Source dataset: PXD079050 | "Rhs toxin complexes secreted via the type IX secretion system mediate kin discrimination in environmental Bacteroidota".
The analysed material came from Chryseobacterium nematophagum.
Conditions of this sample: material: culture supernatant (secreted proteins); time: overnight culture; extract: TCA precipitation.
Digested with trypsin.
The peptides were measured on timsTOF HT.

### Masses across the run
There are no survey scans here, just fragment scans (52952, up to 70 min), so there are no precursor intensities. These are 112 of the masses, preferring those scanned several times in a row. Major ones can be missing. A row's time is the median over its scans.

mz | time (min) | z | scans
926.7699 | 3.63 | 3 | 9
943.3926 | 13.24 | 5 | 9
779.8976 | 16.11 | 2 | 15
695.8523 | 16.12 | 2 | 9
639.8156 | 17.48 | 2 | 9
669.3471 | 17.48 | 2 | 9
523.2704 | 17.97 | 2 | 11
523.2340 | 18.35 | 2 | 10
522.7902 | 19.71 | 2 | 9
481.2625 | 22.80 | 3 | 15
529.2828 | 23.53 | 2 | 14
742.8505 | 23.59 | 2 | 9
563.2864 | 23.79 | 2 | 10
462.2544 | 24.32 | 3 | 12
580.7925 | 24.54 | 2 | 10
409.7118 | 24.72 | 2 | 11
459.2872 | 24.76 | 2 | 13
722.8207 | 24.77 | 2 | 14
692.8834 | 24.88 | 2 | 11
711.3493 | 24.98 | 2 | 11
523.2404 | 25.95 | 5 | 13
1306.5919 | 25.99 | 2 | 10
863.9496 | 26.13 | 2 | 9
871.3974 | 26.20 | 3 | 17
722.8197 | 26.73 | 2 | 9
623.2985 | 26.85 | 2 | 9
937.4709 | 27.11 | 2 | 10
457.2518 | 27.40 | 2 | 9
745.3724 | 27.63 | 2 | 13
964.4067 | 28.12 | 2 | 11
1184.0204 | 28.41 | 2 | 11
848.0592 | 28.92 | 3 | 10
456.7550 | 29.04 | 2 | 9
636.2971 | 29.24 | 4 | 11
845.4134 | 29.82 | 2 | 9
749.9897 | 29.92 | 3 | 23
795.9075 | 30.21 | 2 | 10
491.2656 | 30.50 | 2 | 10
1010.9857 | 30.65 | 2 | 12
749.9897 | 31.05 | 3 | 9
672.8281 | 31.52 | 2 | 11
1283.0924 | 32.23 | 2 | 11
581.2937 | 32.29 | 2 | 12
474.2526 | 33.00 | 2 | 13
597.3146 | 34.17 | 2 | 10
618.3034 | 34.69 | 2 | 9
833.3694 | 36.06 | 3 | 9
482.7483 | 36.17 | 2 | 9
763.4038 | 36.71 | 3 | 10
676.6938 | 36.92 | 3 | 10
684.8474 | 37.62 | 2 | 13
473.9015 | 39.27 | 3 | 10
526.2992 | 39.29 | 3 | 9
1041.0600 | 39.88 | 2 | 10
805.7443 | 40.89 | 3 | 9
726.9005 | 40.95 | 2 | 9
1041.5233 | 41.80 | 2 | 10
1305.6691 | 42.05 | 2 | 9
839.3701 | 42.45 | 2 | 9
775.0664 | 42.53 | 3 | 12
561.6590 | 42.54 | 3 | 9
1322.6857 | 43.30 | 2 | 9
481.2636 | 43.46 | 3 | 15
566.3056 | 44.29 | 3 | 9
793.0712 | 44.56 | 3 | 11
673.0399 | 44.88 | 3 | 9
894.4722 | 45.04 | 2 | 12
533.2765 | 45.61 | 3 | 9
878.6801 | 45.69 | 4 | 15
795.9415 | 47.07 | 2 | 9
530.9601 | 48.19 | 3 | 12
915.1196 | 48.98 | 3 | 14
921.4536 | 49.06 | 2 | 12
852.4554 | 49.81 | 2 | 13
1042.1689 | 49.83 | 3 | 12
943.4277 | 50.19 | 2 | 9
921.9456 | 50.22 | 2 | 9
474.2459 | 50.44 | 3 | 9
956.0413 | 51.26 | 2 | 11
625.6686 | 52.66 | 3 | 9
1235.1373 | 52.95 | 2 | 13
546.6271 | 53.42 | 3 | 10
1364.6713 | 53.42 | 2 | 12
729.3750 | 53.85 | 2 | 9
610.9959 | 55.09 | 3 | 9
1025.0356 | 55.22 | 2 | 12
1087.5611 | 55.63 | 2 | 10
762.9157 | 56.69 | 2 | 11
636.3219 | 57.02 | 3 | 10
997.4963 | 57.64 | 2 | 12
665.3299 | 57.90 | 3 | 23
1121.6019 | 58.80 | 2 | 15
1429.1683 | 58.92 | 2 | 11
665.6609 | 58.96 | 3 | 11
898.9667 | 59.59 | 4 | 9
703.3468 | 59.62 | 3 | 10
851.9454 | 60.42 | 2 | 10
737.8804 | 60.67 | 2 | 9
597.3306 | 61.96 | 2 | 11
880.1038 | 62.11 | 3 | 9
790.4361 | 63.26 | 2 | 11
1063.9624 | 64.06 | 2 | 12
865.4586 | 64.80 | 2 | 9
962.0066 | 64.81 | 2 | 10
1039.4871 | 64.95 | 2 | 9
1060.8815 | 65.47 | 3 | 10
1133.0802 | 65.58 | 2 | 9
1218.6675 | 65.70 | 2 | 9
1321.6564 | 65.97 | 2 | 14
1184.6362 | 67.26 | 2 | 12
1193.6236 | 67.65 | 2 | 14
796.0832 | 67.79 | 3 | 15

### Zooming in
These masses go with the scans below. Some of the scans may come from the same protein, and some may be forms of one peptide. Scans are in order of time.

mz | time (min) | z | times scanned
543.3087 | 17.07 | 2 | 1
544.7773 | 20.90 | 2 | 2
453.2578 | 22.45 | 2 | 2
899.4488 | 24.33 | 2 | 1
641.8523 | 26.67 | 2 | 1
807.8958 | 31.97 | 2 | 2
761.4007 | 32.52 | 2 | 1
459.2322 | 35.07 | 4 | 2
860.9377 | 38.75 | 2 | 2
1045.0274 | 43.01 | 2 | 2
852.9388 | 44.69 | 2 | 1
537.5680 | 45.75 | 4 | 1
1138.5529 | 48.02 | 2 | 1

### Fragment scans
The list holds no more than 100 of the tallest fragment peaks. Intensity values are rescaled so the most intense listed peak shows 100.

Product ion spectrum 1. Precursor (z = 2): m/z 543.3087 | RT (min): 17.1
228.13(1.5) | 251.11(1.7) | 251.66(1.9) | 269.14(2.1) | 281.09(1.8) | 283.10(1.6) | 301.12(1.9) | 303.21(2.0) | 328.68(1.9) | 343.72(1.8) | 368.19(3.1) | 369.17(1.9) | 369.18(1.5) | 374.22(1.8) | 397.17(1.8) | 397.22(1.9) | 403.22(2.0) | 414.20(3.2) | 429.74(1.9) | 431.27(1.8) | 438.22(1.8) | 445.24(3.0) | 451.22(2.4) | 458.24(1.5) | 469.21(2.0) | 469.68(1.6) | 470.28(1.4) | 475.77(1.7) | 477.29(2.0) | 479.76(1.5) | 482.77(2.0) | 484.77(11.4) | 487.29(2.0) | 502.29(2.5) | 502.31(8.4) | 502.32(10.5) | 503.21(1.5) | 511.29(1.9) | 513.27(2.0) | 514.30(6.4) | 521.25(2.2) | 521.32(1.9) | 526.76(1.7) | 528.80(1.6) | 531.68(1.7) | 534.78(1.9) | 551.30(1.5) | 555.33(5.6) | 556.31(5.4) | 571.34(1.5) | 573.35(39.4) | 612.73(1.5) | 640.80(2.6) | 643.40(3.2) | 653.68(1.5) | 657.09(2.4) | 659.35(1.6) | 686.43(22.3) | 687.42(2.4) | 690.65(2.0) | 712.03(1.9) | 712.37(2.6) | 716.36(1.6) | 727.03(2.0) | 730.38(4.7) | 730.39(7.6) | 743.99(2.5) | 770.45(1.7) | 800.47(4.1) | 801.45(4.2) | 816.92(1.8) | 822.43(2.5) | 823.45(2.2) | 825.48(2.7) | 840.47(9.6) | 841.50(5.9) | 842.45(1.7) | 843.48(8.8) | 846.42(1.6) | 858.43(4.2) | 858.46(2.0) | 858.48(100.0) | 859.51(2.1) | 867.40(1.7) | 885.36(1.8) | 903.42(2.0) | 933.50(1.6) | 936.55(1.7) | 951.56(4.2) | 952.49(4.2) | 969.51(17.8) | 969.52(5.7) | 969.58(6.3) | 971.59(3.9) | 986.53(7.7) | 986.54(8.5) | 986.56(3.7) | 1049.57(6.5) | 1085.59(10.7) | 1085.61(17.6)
Fragment matches: 303.21 -> y2 +RK, 431.27 -> y3 +Q, 502.31 -> y4 +A, 573.35 -> y5 +A, 686.43 -> y6 +I, 343.72 -> y6++, 801.45 -> y7 +D, 858.48 -> y8 +G, 429.74 -> y8++, 986.54 -> y9 +Q, 228.13 -> b2 +VQ, 513.27 -> b5 +GDI, 840.47 -> y8-H2O, 969.51 -> y9-NH3, 484.77 -> y9-H2O++, 1085.61 -> p
Match: VQGDIAAQRK
How sure: secure, 99%
Protein: Peptide chain release factor 1 (prfA, A0A3M7TDR1)

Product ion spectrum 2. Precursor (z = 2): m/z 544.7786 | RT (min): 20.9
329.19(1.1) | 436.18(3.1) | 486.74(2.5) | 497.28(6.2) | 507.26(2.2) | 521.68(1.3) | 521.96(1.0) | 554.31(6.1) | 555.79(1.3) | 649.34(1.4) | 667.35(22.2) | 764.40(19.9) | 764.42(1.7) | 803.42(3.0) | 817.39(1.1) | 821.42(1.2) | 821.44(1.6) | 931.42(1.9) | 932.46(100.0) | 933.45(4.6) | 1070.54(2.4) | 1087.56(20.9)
Fragment matches: no ion series assigned
Match: no reliable match

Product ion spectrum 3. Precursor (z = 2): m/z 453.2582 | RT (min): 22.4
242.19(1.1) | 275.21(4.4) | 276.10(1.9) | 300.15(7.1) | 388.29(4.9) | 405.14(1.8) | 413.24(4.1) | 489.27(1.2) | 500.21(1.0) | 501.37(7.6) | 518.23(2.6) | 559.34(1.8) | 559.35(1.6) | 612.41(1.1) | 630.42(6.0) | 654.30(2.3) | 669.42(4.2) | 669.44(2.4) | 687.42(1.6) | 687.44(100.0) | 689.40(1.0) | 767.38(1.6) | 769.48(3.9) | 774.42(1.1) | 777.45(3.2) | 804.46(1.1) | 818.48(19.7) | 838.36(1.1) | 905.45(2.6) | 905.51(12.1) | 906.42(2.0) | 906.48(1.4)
Fragment matches: 275.21 -> y2 +KK, 388.29 -> y3 +I, 501.37 -> y4 +I, 630.42 -> y5 +E, 687.44 -> y6 +G, 818.48 -> y7 +M, 276.10 -> b3 +SMG, 405.14 -> b4 +E, 518.23 -> b5 +I, 612.41 -> y5-H2O, 669.44 -> y6-H2O, 500.21 -> b5-H2O, 905.51 -> p, 300.15 -> internal-GEI
Match: SMGEIIKK
How sure: secure, 99%
Protein: DUF1543 domain-containing protein (D1632_07855, A0A3M7LBR9)

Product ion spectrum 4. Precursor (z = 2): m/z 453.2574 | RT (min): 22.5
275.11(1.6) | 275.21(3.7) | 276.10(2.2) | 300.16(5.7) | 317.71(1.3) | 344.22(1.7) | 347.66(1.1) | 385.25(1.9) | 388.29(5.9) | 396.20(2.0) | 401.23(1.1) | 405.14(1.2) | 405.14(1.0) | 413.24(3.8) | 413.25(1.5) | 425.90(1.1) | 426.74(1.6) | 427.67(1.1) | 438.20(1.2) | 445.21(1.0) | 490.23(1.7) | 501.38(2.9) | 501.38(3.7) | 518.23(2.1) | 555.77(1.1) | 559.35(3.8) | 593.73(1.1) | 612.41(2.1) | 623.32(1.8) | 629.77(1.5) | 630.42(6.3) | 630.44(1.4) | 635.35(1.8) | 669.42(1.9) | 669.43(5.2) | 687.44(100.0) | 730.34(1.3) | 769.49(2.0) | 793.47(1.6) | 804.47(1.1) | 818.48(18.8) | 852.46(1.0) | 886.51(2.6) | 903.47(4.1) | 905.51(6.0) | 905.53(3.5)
The same precursor as scan 3 and at about the same time. The peaks in common include scan 3's b4, b5, y2, y3, y4, y5, y6 and y7.
Fragment matches: 275.21 -> y2 +KK, 388.29 -> y3 +I, 501.38 -> y4 +I, 630.42 -> y5 +E, 687.44 -> y6 +G, 344.22 -> y6++, 818.48 -> y7 +M, 276.10 -> b3 +SMG, 405.14 -> b4 +E, 518.23 -> b5 +I, 612.41 -> y5-H2O, 669.43 -> y6-H2O, 401.23 -> y7-NH3++, 905.51 -> p, 300.16 -> internal-GEI, 413.24 -> internal-GEII
Match: SMGEIIKK
How sure: probable, 90%
Protein: DUF1543 domain-containing protein (D1632_07855, A0A3M7LBR9)

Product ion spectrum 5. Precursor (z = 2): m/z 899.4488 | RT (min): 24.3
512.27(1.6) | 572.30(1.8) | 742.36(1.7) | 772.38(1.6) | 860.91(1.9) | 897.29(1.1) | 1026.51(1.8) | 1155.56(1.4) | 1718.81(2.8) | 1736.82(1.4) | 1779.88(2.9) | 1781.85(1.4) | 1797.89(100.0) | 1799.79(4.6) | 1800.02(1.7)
Fragment matches: 512.27 -> y4, 742.36 -> y6 +TE, 1026.51 -> y9 +GNI, 1155.56 -> y10 +E, 572.30 -> b5, 772.38 -> b7 +AE, 1797.89 -> p
Match: LKNTDAEGNITETTYK
How sure: probable, 90%
Protein: a variant or close relative of RHS repeat protein (D1632_15390, A0A3M7L862)

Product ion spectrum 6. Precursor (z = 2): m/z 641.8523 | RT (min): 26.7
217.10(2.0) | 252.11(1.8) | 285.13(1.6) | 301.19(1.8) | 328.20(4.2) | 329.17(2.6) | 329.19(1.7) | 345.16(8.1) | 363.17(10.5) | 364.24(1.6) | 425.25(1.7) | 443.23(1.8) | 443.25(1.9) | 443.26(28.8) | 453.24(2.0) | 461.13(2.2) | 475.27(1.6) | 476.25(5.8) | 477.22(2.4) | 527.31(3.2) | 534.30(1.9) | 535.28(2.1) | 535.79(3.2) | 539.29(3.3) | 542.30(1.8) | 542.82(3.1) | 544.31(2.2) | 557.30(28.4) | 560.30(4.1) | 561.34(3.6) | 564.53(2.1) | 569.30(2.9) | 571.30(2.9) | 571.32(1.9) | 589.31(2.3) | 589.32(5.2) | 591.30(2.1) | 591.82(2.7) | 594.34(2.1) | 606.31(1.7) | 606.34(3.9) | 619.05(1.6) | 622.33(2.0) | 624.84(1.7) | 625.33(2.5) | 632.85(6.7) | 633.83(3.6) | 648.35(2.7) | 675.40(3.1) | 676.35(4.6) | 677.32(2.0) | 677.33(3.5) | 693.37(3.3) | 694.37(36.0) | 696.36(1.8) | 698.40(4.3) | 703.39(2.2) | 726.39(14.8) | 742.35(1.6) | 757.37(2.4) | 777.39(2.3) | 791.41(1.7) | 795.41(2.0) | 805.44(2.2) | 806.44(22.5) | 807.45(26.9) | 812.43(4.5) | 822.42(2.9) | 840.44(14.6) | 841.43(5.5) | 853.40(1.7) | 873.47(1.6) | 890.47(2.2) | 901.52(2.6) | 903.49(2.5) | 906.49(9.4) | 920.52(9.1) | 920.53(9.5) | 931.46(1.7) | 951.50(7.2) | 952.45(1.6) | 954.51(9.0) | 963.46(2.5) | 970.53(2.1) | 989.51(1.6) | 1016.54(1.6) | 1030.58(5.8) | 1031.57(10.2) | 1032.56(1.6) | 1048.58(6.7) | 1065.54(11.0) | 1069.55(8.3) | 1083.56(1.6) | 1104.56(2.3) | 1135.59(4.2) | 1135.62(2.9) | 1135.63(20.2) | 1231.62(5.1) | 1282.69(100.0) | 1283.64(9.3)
Fragment matches: 443.26 -> y4, 557.30 -> y5 +N, 694.37 -> y6 +H, 807.45 -> y7 +L, 920.53 -> y8 +L, 1048.58 -> y9 +Q, 1135.62 -> y10 +S, 363.17 -> b3 +FSQ, 476.25 -> b4 +L, 726.39 -> b6 +LH, 840.44 -> b7 +N, 1065.54 -> b9 +PQ, 328.20 -> y3-H2O, 425.25 -> y4-H2O, 677.33 -> y6-NH3, 1031.57 -> y9-NH3, 217.10 -> b2-H2O, 345.16 -> b3-H2O, 571.32 -> b5-H2O, 822.42 -> b7-H2O, 698.40 -> a6, 632.85 -> p-H2O++, 1282.69 -> p, 477.22 -> internal-HNPQ
Match: FSQLLHNPQAK
How sure: secure, 99%
Protein: GNAT family N-acetyltransferase (D1632_04370, A0A3M7LEI9)

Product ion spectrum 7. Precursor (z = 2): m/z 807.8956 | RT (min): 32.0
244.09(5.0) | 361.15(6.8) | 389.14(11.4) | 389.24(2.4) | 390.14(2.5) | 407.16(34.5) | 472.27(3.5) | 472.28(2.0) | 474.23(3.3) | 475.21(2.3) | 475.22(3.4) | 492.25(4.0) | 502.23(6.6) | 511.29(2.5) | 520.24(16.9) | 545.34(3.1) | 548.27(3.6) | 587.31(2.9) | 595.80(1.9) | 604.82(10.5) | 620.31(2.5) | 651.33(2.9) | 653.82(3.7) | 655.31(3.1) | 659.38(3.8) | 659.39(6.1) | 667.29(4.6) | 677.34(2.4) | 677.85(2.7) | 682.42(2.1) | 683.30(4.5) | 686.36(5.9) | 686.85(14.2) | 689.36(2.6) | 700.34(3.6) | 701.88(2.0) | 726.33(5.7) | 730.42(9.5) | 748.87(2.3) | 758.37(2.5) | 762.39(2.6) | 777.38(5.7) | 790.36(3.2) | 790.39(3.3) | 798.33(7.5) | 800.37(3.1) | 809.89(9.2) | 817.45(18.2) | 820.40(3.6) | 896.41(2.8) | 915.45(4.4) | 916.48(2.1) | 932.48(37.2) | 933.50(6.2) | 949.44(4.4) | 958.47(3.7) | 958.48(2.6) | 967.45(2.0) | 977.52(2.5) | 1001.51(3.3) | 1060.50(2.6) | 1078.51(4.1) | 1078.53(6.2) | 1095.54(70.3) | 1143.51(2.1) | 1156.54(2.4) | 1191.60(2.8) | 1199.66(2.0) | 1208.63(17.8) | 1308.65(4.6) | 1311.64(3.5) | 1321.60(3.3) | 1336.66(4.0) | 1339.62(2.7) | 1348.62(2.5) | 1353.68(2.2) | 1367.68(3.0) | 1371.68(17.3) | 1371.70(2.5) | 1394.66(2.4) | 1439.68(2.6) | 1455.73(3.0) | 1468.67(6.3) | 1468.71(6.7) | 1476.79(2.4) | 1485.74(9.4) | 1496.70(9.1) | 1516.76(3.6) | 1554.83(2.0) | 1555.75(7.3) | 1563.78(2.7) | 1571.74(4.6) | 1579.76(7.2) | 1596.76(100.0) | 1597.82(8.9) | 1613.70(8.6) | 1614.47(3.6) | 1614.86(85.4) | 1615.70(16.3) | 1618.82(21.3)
Fragment matches: 389.24 -> y3 +LEK, 545.34 -> y4 +R, 659.39 -> y5 +N, 730.42 -> y6 +A, 817.45 -> y7 +S, 932.48 -> y8 +D, 1095.54 -> y9 +Y, 548.27 -> y9++, 1208.63 -> y10 +I, 604.82 -> y10++, 1371.70 -> y11 +Y, 686.36 -> y11++, 1485.74 -> y12 +N, 244.09 -> b2 +EN, 407.16 -> b3 +Y, 520.24 -> b4 +I, 683.30 -> b5 +Y, 798.33 -> b6 +D, 1339.62 -> b11, 1468.67 -> b12 +E, 915.45 -> y8-NH3, 1078.51 -> y9-NH3, 1191.60 -> y10-NH3, 1353.68 -> y11-H2O, 677.34 -> y11-H2O++, 677.85 -> y11-NH3++, 1468.71 -> y12-NH3, 389.14 -> b3-H2O, 390.14 -> b3-NH3, 502.23 -> b4-H2O, 1321.60 -> b11-H2O, 726.33 -> b12-NH3++, 492.25 -> a4, 655.31 -> a5, 1311.64 -> a11
Match: ENYIYDSANRLEK
How sure: secure, 99%
Protein: RHS repeat protein (D1632_15390, A0A3M7L862)

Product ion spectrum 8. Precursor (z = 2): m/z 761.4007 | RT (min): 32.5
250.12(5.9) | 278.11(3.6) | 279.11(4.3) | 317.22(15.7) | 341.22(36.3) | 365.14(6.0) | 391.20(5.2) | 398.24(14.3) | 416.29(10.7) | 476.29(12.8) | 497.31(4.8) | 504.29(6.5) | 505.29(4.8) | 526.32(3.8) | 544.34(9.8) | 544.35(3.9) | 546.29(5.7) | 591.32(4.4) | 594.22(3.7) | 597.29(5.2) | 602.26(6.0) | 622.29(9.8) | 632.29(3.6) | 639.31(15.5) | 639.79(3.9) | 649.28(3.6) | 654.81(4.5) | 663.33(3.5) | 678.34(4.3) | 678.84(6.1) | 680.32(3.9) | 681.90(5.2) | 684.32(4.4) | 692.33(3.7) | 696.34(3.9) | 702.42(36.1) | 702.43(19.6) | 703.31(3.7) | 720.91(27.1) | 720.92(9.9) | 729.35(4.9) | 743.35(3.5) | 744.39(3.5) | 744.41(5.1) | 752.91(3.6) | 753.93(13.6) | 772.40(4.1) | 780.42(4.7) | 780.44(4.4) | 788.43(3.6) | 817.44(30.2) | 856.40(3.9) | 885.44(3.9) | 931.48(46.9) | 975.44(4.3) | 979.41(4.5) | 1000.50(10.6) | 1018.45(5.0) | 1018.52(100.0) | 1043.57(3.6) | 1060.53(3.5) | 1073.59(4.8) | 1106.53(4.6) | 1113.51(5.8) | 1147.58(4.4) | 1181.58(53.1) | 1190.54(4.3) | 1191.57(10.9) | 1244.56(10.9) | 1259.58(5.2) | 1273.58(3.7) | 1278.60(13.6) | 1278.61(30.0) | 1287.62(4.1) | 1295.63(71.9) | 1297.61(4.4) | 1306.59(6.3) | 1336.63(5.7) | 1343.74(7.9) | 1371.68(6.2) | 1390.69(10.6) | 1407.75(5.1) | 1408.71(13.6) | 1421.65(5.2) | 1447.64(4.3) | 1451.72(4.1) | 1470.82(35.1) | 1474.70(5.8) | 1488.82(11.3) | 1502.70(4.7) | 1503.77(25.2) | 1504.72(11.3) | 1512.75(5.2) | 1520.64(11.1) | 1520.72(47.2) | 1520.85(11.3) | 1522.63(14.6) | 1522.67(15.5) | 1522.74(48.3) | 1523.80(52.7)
Fragment matches: 317.22 -> y3 +GLK, 416.29 -> y4 +V, 544.34 -> y5 +Q, 702.42 -> y7 +GT, 817.44 -> y8 +D, 931.48 -> y9 +N, 1018.52 -> y10 +S, 1181.58 -> y11 +Y, 1295.63 -> y12 +N, 1408.71 -> y13 +I, 341.22 -> b3 +IIN, 504.29 -> b4 +Y, 591.32 -> b5 +S, 1106.53 -> b10, 1000.50 -> y10-H2O, 1278.60 -> y12-NH3, 639.31 -> y12-H2O++, 639.79 -> y12-NH3++, 1390.69 -> y13-H2O, 696.34 -> y13-NH3++, 476.29 -> a4, 250.12 -> internal-NY-CO, 278.11 -> internal-NY, 365.14 -> internal-NYS, 391.20 -> internal-INY, 398.24 -> internal-QVGL
Match: IINYSNDGTQVGLK
How sure: secure, 99%
Protein: RHS repeat protein (D1632_15390, A0A3M7L862)

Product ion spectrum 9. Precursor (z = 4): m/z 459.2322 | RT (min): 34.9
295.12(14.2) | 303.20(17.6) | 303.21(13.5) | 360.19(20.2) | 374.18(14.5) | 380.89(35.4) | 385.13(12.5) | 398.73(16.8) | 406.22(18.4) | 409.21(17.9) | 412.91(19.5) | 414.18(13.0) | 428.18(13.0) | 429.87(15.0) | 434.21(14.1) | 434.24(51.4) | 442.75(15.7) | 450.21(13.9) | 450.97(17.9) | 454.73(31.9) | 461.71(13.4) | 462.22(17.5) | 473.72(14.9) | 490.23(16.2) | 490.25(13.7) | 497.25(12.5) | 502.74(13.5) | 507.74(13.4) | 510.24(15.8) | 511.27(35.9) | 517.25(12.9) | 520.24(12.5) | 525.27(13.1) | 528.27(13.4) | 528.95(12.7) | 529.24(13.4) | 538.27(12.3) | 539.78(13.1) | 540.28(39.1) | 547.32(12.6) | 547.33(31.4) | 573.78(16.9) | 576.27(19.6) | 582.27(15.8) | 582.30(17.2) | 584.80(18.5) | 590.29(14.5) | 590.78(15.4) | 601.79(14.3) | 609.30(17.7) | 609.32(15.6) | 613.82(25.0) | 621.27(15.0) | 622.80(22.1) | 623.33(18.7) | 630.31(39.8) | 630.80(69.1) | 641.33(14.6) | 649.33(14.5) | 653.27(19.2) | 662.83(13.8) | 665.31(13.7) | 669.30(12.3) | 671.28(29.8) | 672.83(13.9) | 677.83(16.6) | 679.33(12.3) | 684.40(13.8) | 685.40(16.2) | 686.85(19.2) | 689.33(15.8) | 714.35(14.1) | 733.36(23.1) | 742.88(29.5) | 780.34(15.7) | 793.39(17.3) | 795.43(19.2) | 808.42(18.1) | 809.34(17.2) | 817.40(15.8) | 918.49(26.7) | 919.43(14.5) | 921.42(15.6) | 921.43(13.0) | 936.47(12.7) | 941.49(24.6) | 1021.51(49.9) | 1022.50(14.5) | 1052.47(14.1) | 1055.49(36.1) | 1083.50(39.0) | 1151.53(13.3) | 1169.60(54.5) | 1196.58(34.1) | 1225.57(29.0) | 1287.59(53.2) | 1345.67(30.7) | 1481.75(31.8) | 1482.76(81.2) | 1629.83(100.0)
Fragment matches: 303.20 -> y3 +VGK, 434.24 -> y4 +M, 547.33 -> y5 +L, 684.40 -> y6 +H, 941.49 -> y8 +EQ, 539.78 -> y9++ +H, 360.19 -> y9+++, 409.21 -> y10+++ +F, 677.83 -> y11++ +E, 1482.76 -> y12 +K, 1629.83 -> y13 +F, 609.30 -> b5, 1022.50 -> b8 +FHE, 1287.59 -> b10 +QH, 429.87 -> b10+++, 795.43 -> y7-NH3, 733.36 -> y12-NH3++, 502.74 -> b8-H2O++, 454.73 -> p-H2O++++, 414.18 -> internal-EFH
Match: GFFKEFHEQHLMVGK
How sure: secure, 99%
Protein: DUF1543 domain-containing protein (D1632_07855, A0A3M7LBR9)

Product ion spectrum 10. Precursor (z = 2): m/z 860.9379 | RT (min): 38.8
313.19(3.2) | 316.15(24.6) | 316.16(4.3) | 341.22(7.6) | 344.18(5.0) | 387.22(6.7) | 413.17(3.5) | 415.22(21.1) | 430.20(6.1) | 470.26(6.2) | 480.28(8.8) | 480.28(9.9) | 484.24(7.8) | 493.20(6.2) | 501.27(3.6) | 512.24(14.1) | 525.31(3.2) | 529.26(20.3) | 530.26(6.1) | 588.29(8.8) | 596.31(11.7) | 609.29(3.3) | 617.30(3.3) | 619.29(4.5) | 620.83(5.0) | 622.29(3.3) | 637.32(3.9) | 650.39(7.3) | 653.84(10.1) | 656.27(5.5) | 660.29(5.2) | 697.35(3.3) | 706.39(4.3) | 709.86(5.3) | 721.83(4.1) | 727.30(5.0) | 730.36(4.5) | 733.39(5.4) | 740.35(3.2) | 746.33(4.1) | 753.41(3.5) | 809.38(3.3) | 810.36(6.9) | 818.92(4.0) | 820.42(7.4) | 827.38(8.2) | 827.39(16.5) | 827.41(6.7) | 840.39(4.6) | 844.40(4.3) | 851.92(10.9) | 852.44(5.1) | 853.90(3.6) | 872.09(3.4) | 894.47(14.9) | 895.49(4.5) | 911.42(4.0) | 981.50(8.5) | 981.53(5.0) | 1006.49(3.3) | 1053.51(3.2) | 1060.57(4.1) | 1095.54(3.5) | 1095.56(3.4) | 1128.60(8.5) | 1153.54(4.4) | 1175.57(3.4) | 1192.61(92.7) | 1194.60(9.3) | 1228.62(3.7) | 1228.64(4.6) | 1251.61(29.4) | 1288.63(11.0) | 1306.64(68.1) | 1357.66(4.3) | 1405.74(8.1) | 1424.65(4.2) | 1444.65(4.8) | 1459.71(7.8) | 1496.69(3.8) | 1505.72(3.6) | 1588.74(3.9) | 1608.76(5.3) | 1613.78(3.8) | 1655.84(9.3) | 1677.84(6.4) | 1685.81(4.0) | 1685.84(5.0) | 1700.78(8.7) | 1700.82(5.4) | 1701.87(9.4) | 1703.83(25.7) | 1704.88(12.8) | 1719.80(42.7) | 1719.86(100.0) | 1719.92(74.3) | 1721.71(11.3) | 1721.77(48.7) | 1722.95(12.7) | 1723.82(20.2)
Fragment matches: 480.28 -> y4, 650.39 -> y6 +GL, 894.47 -> y8 +PM(+15.99), 981.50 -> y9 +S, 1095.54 -> y10 +N, 1192.61 -> y11 +P, 1306.64 -> y12 +N, 653.84 -> y12++, 1405.74 -> y13 +V, 316.15 -> b3 +TDV, 415.22 -> b4 +V, 529.26 -> b5 +N, 740.35 -> b7 +PN, 827.39 -> b8 +S, 1128.60 -> y11-CH4SO, 1175.57 -> y11-NH3, 588.29 -> y11-NH3++, 1288.63 -> y12-H2O, 512.24 -> b5-NH3, 609.29 -> b6-NH3, 809.38 -> b8-H2O, 810.36 -> b8-NH3, 1444.65 -> b14-NH3, 387.22 -> a4, 501.27 -> a5, 851.92 -> p-H2O++, 313.19 -> internal-VVN
Match: TDVVNPNSPM(+15.99)GLGYLK
How sure: secure, 99%
Protein: DUF1543 domain-containing protein (D1632_07855, A0A3M7LBR9)

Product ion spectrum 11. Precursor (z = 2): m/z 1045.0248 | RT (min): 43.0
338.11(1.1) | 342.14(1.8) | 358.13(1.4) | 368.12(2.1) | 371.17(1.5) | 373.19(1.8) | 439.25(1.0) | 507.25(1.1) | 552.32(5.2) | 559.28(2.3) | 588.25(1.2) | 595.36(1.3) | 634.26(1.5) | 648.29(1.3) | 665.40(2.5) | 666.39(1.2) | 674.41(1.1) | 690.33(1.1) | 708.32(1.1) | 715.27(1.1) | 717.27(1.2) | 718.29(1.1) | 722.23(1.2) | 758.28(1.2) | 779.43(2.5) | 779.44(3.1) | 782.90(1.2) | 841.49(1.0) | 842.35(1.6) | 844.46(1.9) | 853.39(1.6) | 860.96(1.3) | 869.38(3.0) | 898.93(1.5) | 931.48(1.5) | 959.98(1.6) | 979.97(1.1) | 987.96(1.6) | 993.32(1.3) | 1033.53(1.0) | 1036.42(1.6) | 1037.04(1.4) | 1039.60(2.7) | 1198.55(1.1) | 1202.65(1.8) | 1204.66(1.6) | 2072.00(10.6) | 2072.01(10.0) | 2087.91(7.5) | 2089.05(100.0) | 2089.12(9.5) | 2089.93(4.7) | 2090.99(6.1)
Fragment matches: 552.32 -> y5, 665.40 -> y6 +L, 779.44 -> y7 +N, 1039.60 -> y9 +FI, 779.43 -> y13++, 869.38 -> b9-H2O, 2089.05 -> p
Match: GNGSSENQLYFINLGGYKK
How sure: probable, 90%
Protein: DUF1543 domain-containing protein (D1632_07855, A0A3M7LBR9)

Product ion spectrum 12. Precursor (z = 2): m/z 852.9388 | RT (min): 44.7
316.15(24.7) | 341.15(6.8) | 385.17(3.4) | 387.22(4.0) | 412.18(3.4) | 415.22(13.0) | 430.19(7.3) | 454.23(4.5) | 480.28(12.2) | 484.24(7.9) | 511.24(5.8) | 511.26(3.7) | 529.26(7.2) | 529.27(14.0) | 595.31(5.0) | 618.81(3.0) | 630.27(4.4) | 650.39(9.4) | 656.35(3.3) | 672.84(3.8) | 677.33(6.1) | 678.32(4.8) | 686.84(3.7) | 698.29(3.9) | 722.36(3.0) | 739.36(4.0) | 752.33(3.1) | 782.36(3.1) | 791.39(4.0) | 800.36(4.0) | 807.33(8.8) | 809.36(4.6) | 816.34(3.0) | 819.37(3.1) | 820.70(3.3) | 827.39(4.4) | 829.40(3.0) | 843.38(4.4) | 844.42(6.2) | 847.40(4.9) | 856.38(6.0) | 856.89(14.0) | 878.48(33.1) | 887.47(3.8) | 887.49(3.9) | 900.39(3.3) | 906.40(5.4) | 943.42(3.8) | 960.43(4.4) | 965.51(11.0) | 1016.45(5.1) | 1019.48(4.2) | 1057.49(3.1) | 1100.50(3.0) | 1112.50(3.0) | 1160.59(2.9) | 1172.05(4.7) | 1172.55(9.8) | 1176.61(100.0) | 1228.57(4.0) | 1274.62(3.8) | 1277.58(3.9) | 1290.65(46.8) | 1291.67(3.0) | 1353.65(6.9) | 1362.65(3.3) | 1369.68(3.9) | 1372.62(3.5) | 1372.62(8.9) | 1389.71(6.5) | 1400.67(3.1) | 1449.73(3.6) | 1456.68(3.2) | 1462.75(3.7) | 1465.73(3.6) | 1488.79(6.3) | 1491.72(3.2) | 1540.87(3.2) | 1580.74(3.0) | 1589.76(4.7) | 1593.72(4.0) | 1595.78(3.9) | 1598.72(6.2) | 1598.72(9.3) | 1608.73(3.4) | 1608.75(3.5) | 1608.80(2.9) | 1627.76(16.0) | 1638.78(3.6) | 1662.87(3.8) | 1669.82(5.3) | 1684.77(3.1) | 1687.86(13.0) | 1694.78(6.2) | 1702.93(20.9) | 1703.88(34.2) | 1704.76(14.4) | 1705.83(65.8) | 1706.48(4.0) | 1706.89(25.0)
Compared with scan 10, this peptide measures about 16.00 Da lighter. Shared peaks include that scan's b3, b4, b5, b8, y4 and y6. Shifted by that mass: that scan's y8 to 878.48, y9 to 965.51, y11 to 1176.61, y12 to 1290.65, y13 to 1389.71.
Fragment matches: 480.28 -> y4, 650.39 -> y6 +GL, 878.48 -> y8 +PM, 965.51 -> y9 +S, 1176.61 -> y11 +PN, 1290.65 -> y12 +N, 1389.71 -> y13 +V, 1488.79 -> y14 +V, 316.15 -> b3 +TDV, 415.22 -> b4 +V, 529.27 -> b5 +N, 827.39 -> b8 +PNS, 1112.50 -> b11 +PMG, 511.24 -> b5-H2O, 387.22 -> a4, 844.42 -> p-NH3++
Match: TDVVNPNSPMGLGYLK
How sure: secure, 99%
Protein: DUF1543 domain-containing protein (D1632_07855, A0A3M7LBR9)

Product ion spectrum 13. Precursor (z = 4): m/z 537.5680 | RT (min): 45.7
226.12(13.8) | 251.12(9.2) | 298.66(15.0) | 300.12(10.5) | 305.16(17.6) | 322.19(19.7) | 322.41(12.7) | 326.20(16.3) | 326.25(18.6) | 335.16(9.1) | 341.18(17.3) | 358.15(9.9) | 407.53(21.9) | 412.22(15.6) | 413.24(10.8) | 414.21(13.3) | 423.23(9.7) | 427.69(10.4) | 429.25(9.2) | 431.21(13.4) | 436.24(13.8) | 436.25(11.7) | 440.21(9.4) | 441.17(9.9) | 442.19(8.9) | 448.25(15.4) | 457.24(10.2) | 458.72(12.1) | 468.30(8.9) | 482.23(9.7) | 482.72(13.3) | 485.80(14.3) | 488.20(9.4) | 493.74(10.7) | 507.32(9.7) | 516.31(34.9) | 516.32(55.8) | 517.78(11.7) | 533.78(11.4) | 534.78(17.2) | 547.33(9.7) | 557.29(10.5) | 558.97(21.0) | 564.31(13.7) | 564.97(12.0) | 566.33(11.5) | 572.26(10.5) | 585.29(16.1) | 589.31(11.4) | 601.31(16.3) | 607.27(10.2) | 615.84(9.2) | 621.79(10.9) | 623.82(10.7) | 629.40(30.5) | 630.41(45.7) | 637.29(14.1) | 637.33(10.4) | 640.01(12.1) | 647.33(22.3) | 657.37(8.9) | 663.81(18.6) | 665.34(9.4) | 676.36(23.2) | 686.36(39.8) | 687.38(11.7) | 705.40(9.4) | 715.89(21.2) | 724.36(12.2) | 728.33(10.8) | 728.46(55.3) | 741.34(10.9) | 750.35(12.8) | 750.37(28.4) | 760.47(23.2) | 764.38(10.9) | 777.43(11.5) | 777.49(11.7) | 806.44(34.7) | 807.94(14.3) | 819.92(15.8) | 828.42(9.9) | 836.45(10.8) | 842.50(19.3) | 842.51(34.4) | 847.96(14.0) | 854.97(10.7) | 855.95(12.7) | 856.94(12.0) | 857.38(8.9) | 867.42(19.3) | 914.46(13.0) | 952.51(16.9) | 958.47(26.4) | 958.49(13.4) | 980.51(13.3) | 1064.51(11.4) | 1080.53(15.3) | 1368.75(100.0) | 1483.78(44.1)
Fragment matches: 516.31 -> y4, 629.40 -> y5 +I, 728.46 -> y6 +V, 842.51 -> y7 +N, 1368.75 -> y12, 1483.78 -> y13 +D, 806.44 -> y14++ +K, 854.97 -> y15++ +P, 326.25 -> b3 +VLL, 413.24 -> y7-NH3++, 676.36 -> y12-NH3++, 412.22 -> internal-KDPA, 457.24 -> internal-DKNV
Match: VLLIPKDPADDKNVIVELR
How sure: secure, 99%
Protein: Peptide chain release factor 1 (prfA, A0A3M7TDR1)

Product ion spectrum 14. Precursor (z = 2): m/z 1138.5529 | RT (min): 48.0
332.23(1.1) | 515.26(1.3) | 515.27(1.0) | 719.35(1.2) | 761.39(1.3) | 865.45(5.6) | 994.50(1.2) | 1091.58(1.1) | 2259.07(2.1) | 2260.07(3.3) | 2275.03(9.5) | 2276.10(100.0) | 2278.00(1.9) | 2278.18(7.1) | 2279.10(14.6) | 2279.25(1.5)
Fragment matches: 332.23 -> y3 +GKK, 865.45 -> y8, 761.39 -> b7, 515.26 -> b5-H2O, 2276.10 -> p
Match: NGFTIIDEMYVQPSYGEGKK
How sure: uncertain, 60%
Alternatives: something unlisted (uncertain, 40%)
Protein: GNAT family N-acetyltransferase (D1632_04370, A0A3M7LEI9), if the peptide is right

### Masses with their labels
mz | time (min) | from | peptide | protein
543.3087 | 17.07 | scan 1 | VQGDIAAQRK | prfA
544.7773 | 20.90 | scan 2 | unassigned | -
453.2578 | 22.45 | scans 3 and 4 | SMGEIIKK | DUF1543 domain-containing protein (A0A3M7LBR9)
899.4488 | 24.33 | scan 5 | LKNTDAEGNITETTYK | a variant or close relative of RHS repeat protein (A0A3M7L862)
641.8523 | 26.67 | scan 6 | FSQLLHNPQAK | GNAT family N-acetyltransferase (A0A3M7LEI9)
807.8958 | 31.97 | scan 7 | ENYIYDSANRLEK | RHS repeat protein (A0A3M7L862)
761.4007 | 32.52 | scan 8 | IINYSNDGTQVGLK | RHS repeat protein (A0A3M7L862)
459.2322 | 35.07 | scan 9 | GFFKEFHEQHLMVGK | DUF1543 domain-containing protein (A0A3M7LBR9)
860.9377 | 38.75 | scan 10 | TDVVNPNSPM(+15.99)GLGYLK | DUF1543 domain-containing protein (A0A3M7LBR9)
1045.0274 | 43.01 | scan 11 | GNGSSENQLYFINLGGYKK | DUF1543 domain-containing protein (A0A3M7LBR9)
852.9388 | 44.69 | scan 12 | TDVVNPNSPMGLGYLK | DUF1543 domain-containing protein (A0A3M7LBR9)
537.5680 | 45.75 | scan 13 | VLLIPKDPADDKNVIVELR | prfA
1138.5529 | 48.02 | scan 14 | NGFTIIDEMYVQPSYGEGKK (uncertain) | GNAT family N-acetyltransferase (A0A3M7LEI9), if the peptide is right

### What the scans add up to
- Scans 1 and 13: 2 peptides of Peptide chain release factor 1 (prfA, A0A3M7TDR1). These scans cover residues 101-119 and 287-296 of its 361 residues.
- Scans 3, 4, 9, 10, 11 and 12: 4 peptides of DUF1543 domain-containing protein (D1632_07855, A0A3M7LBR9). These scans cover residues 70-111 and 163-178 of its 183 residues.
- Scans 5, 7 and 8: 3 peptides of RHS repeat protein (D1632_15390, A0A3M7L862) or of its close relatives.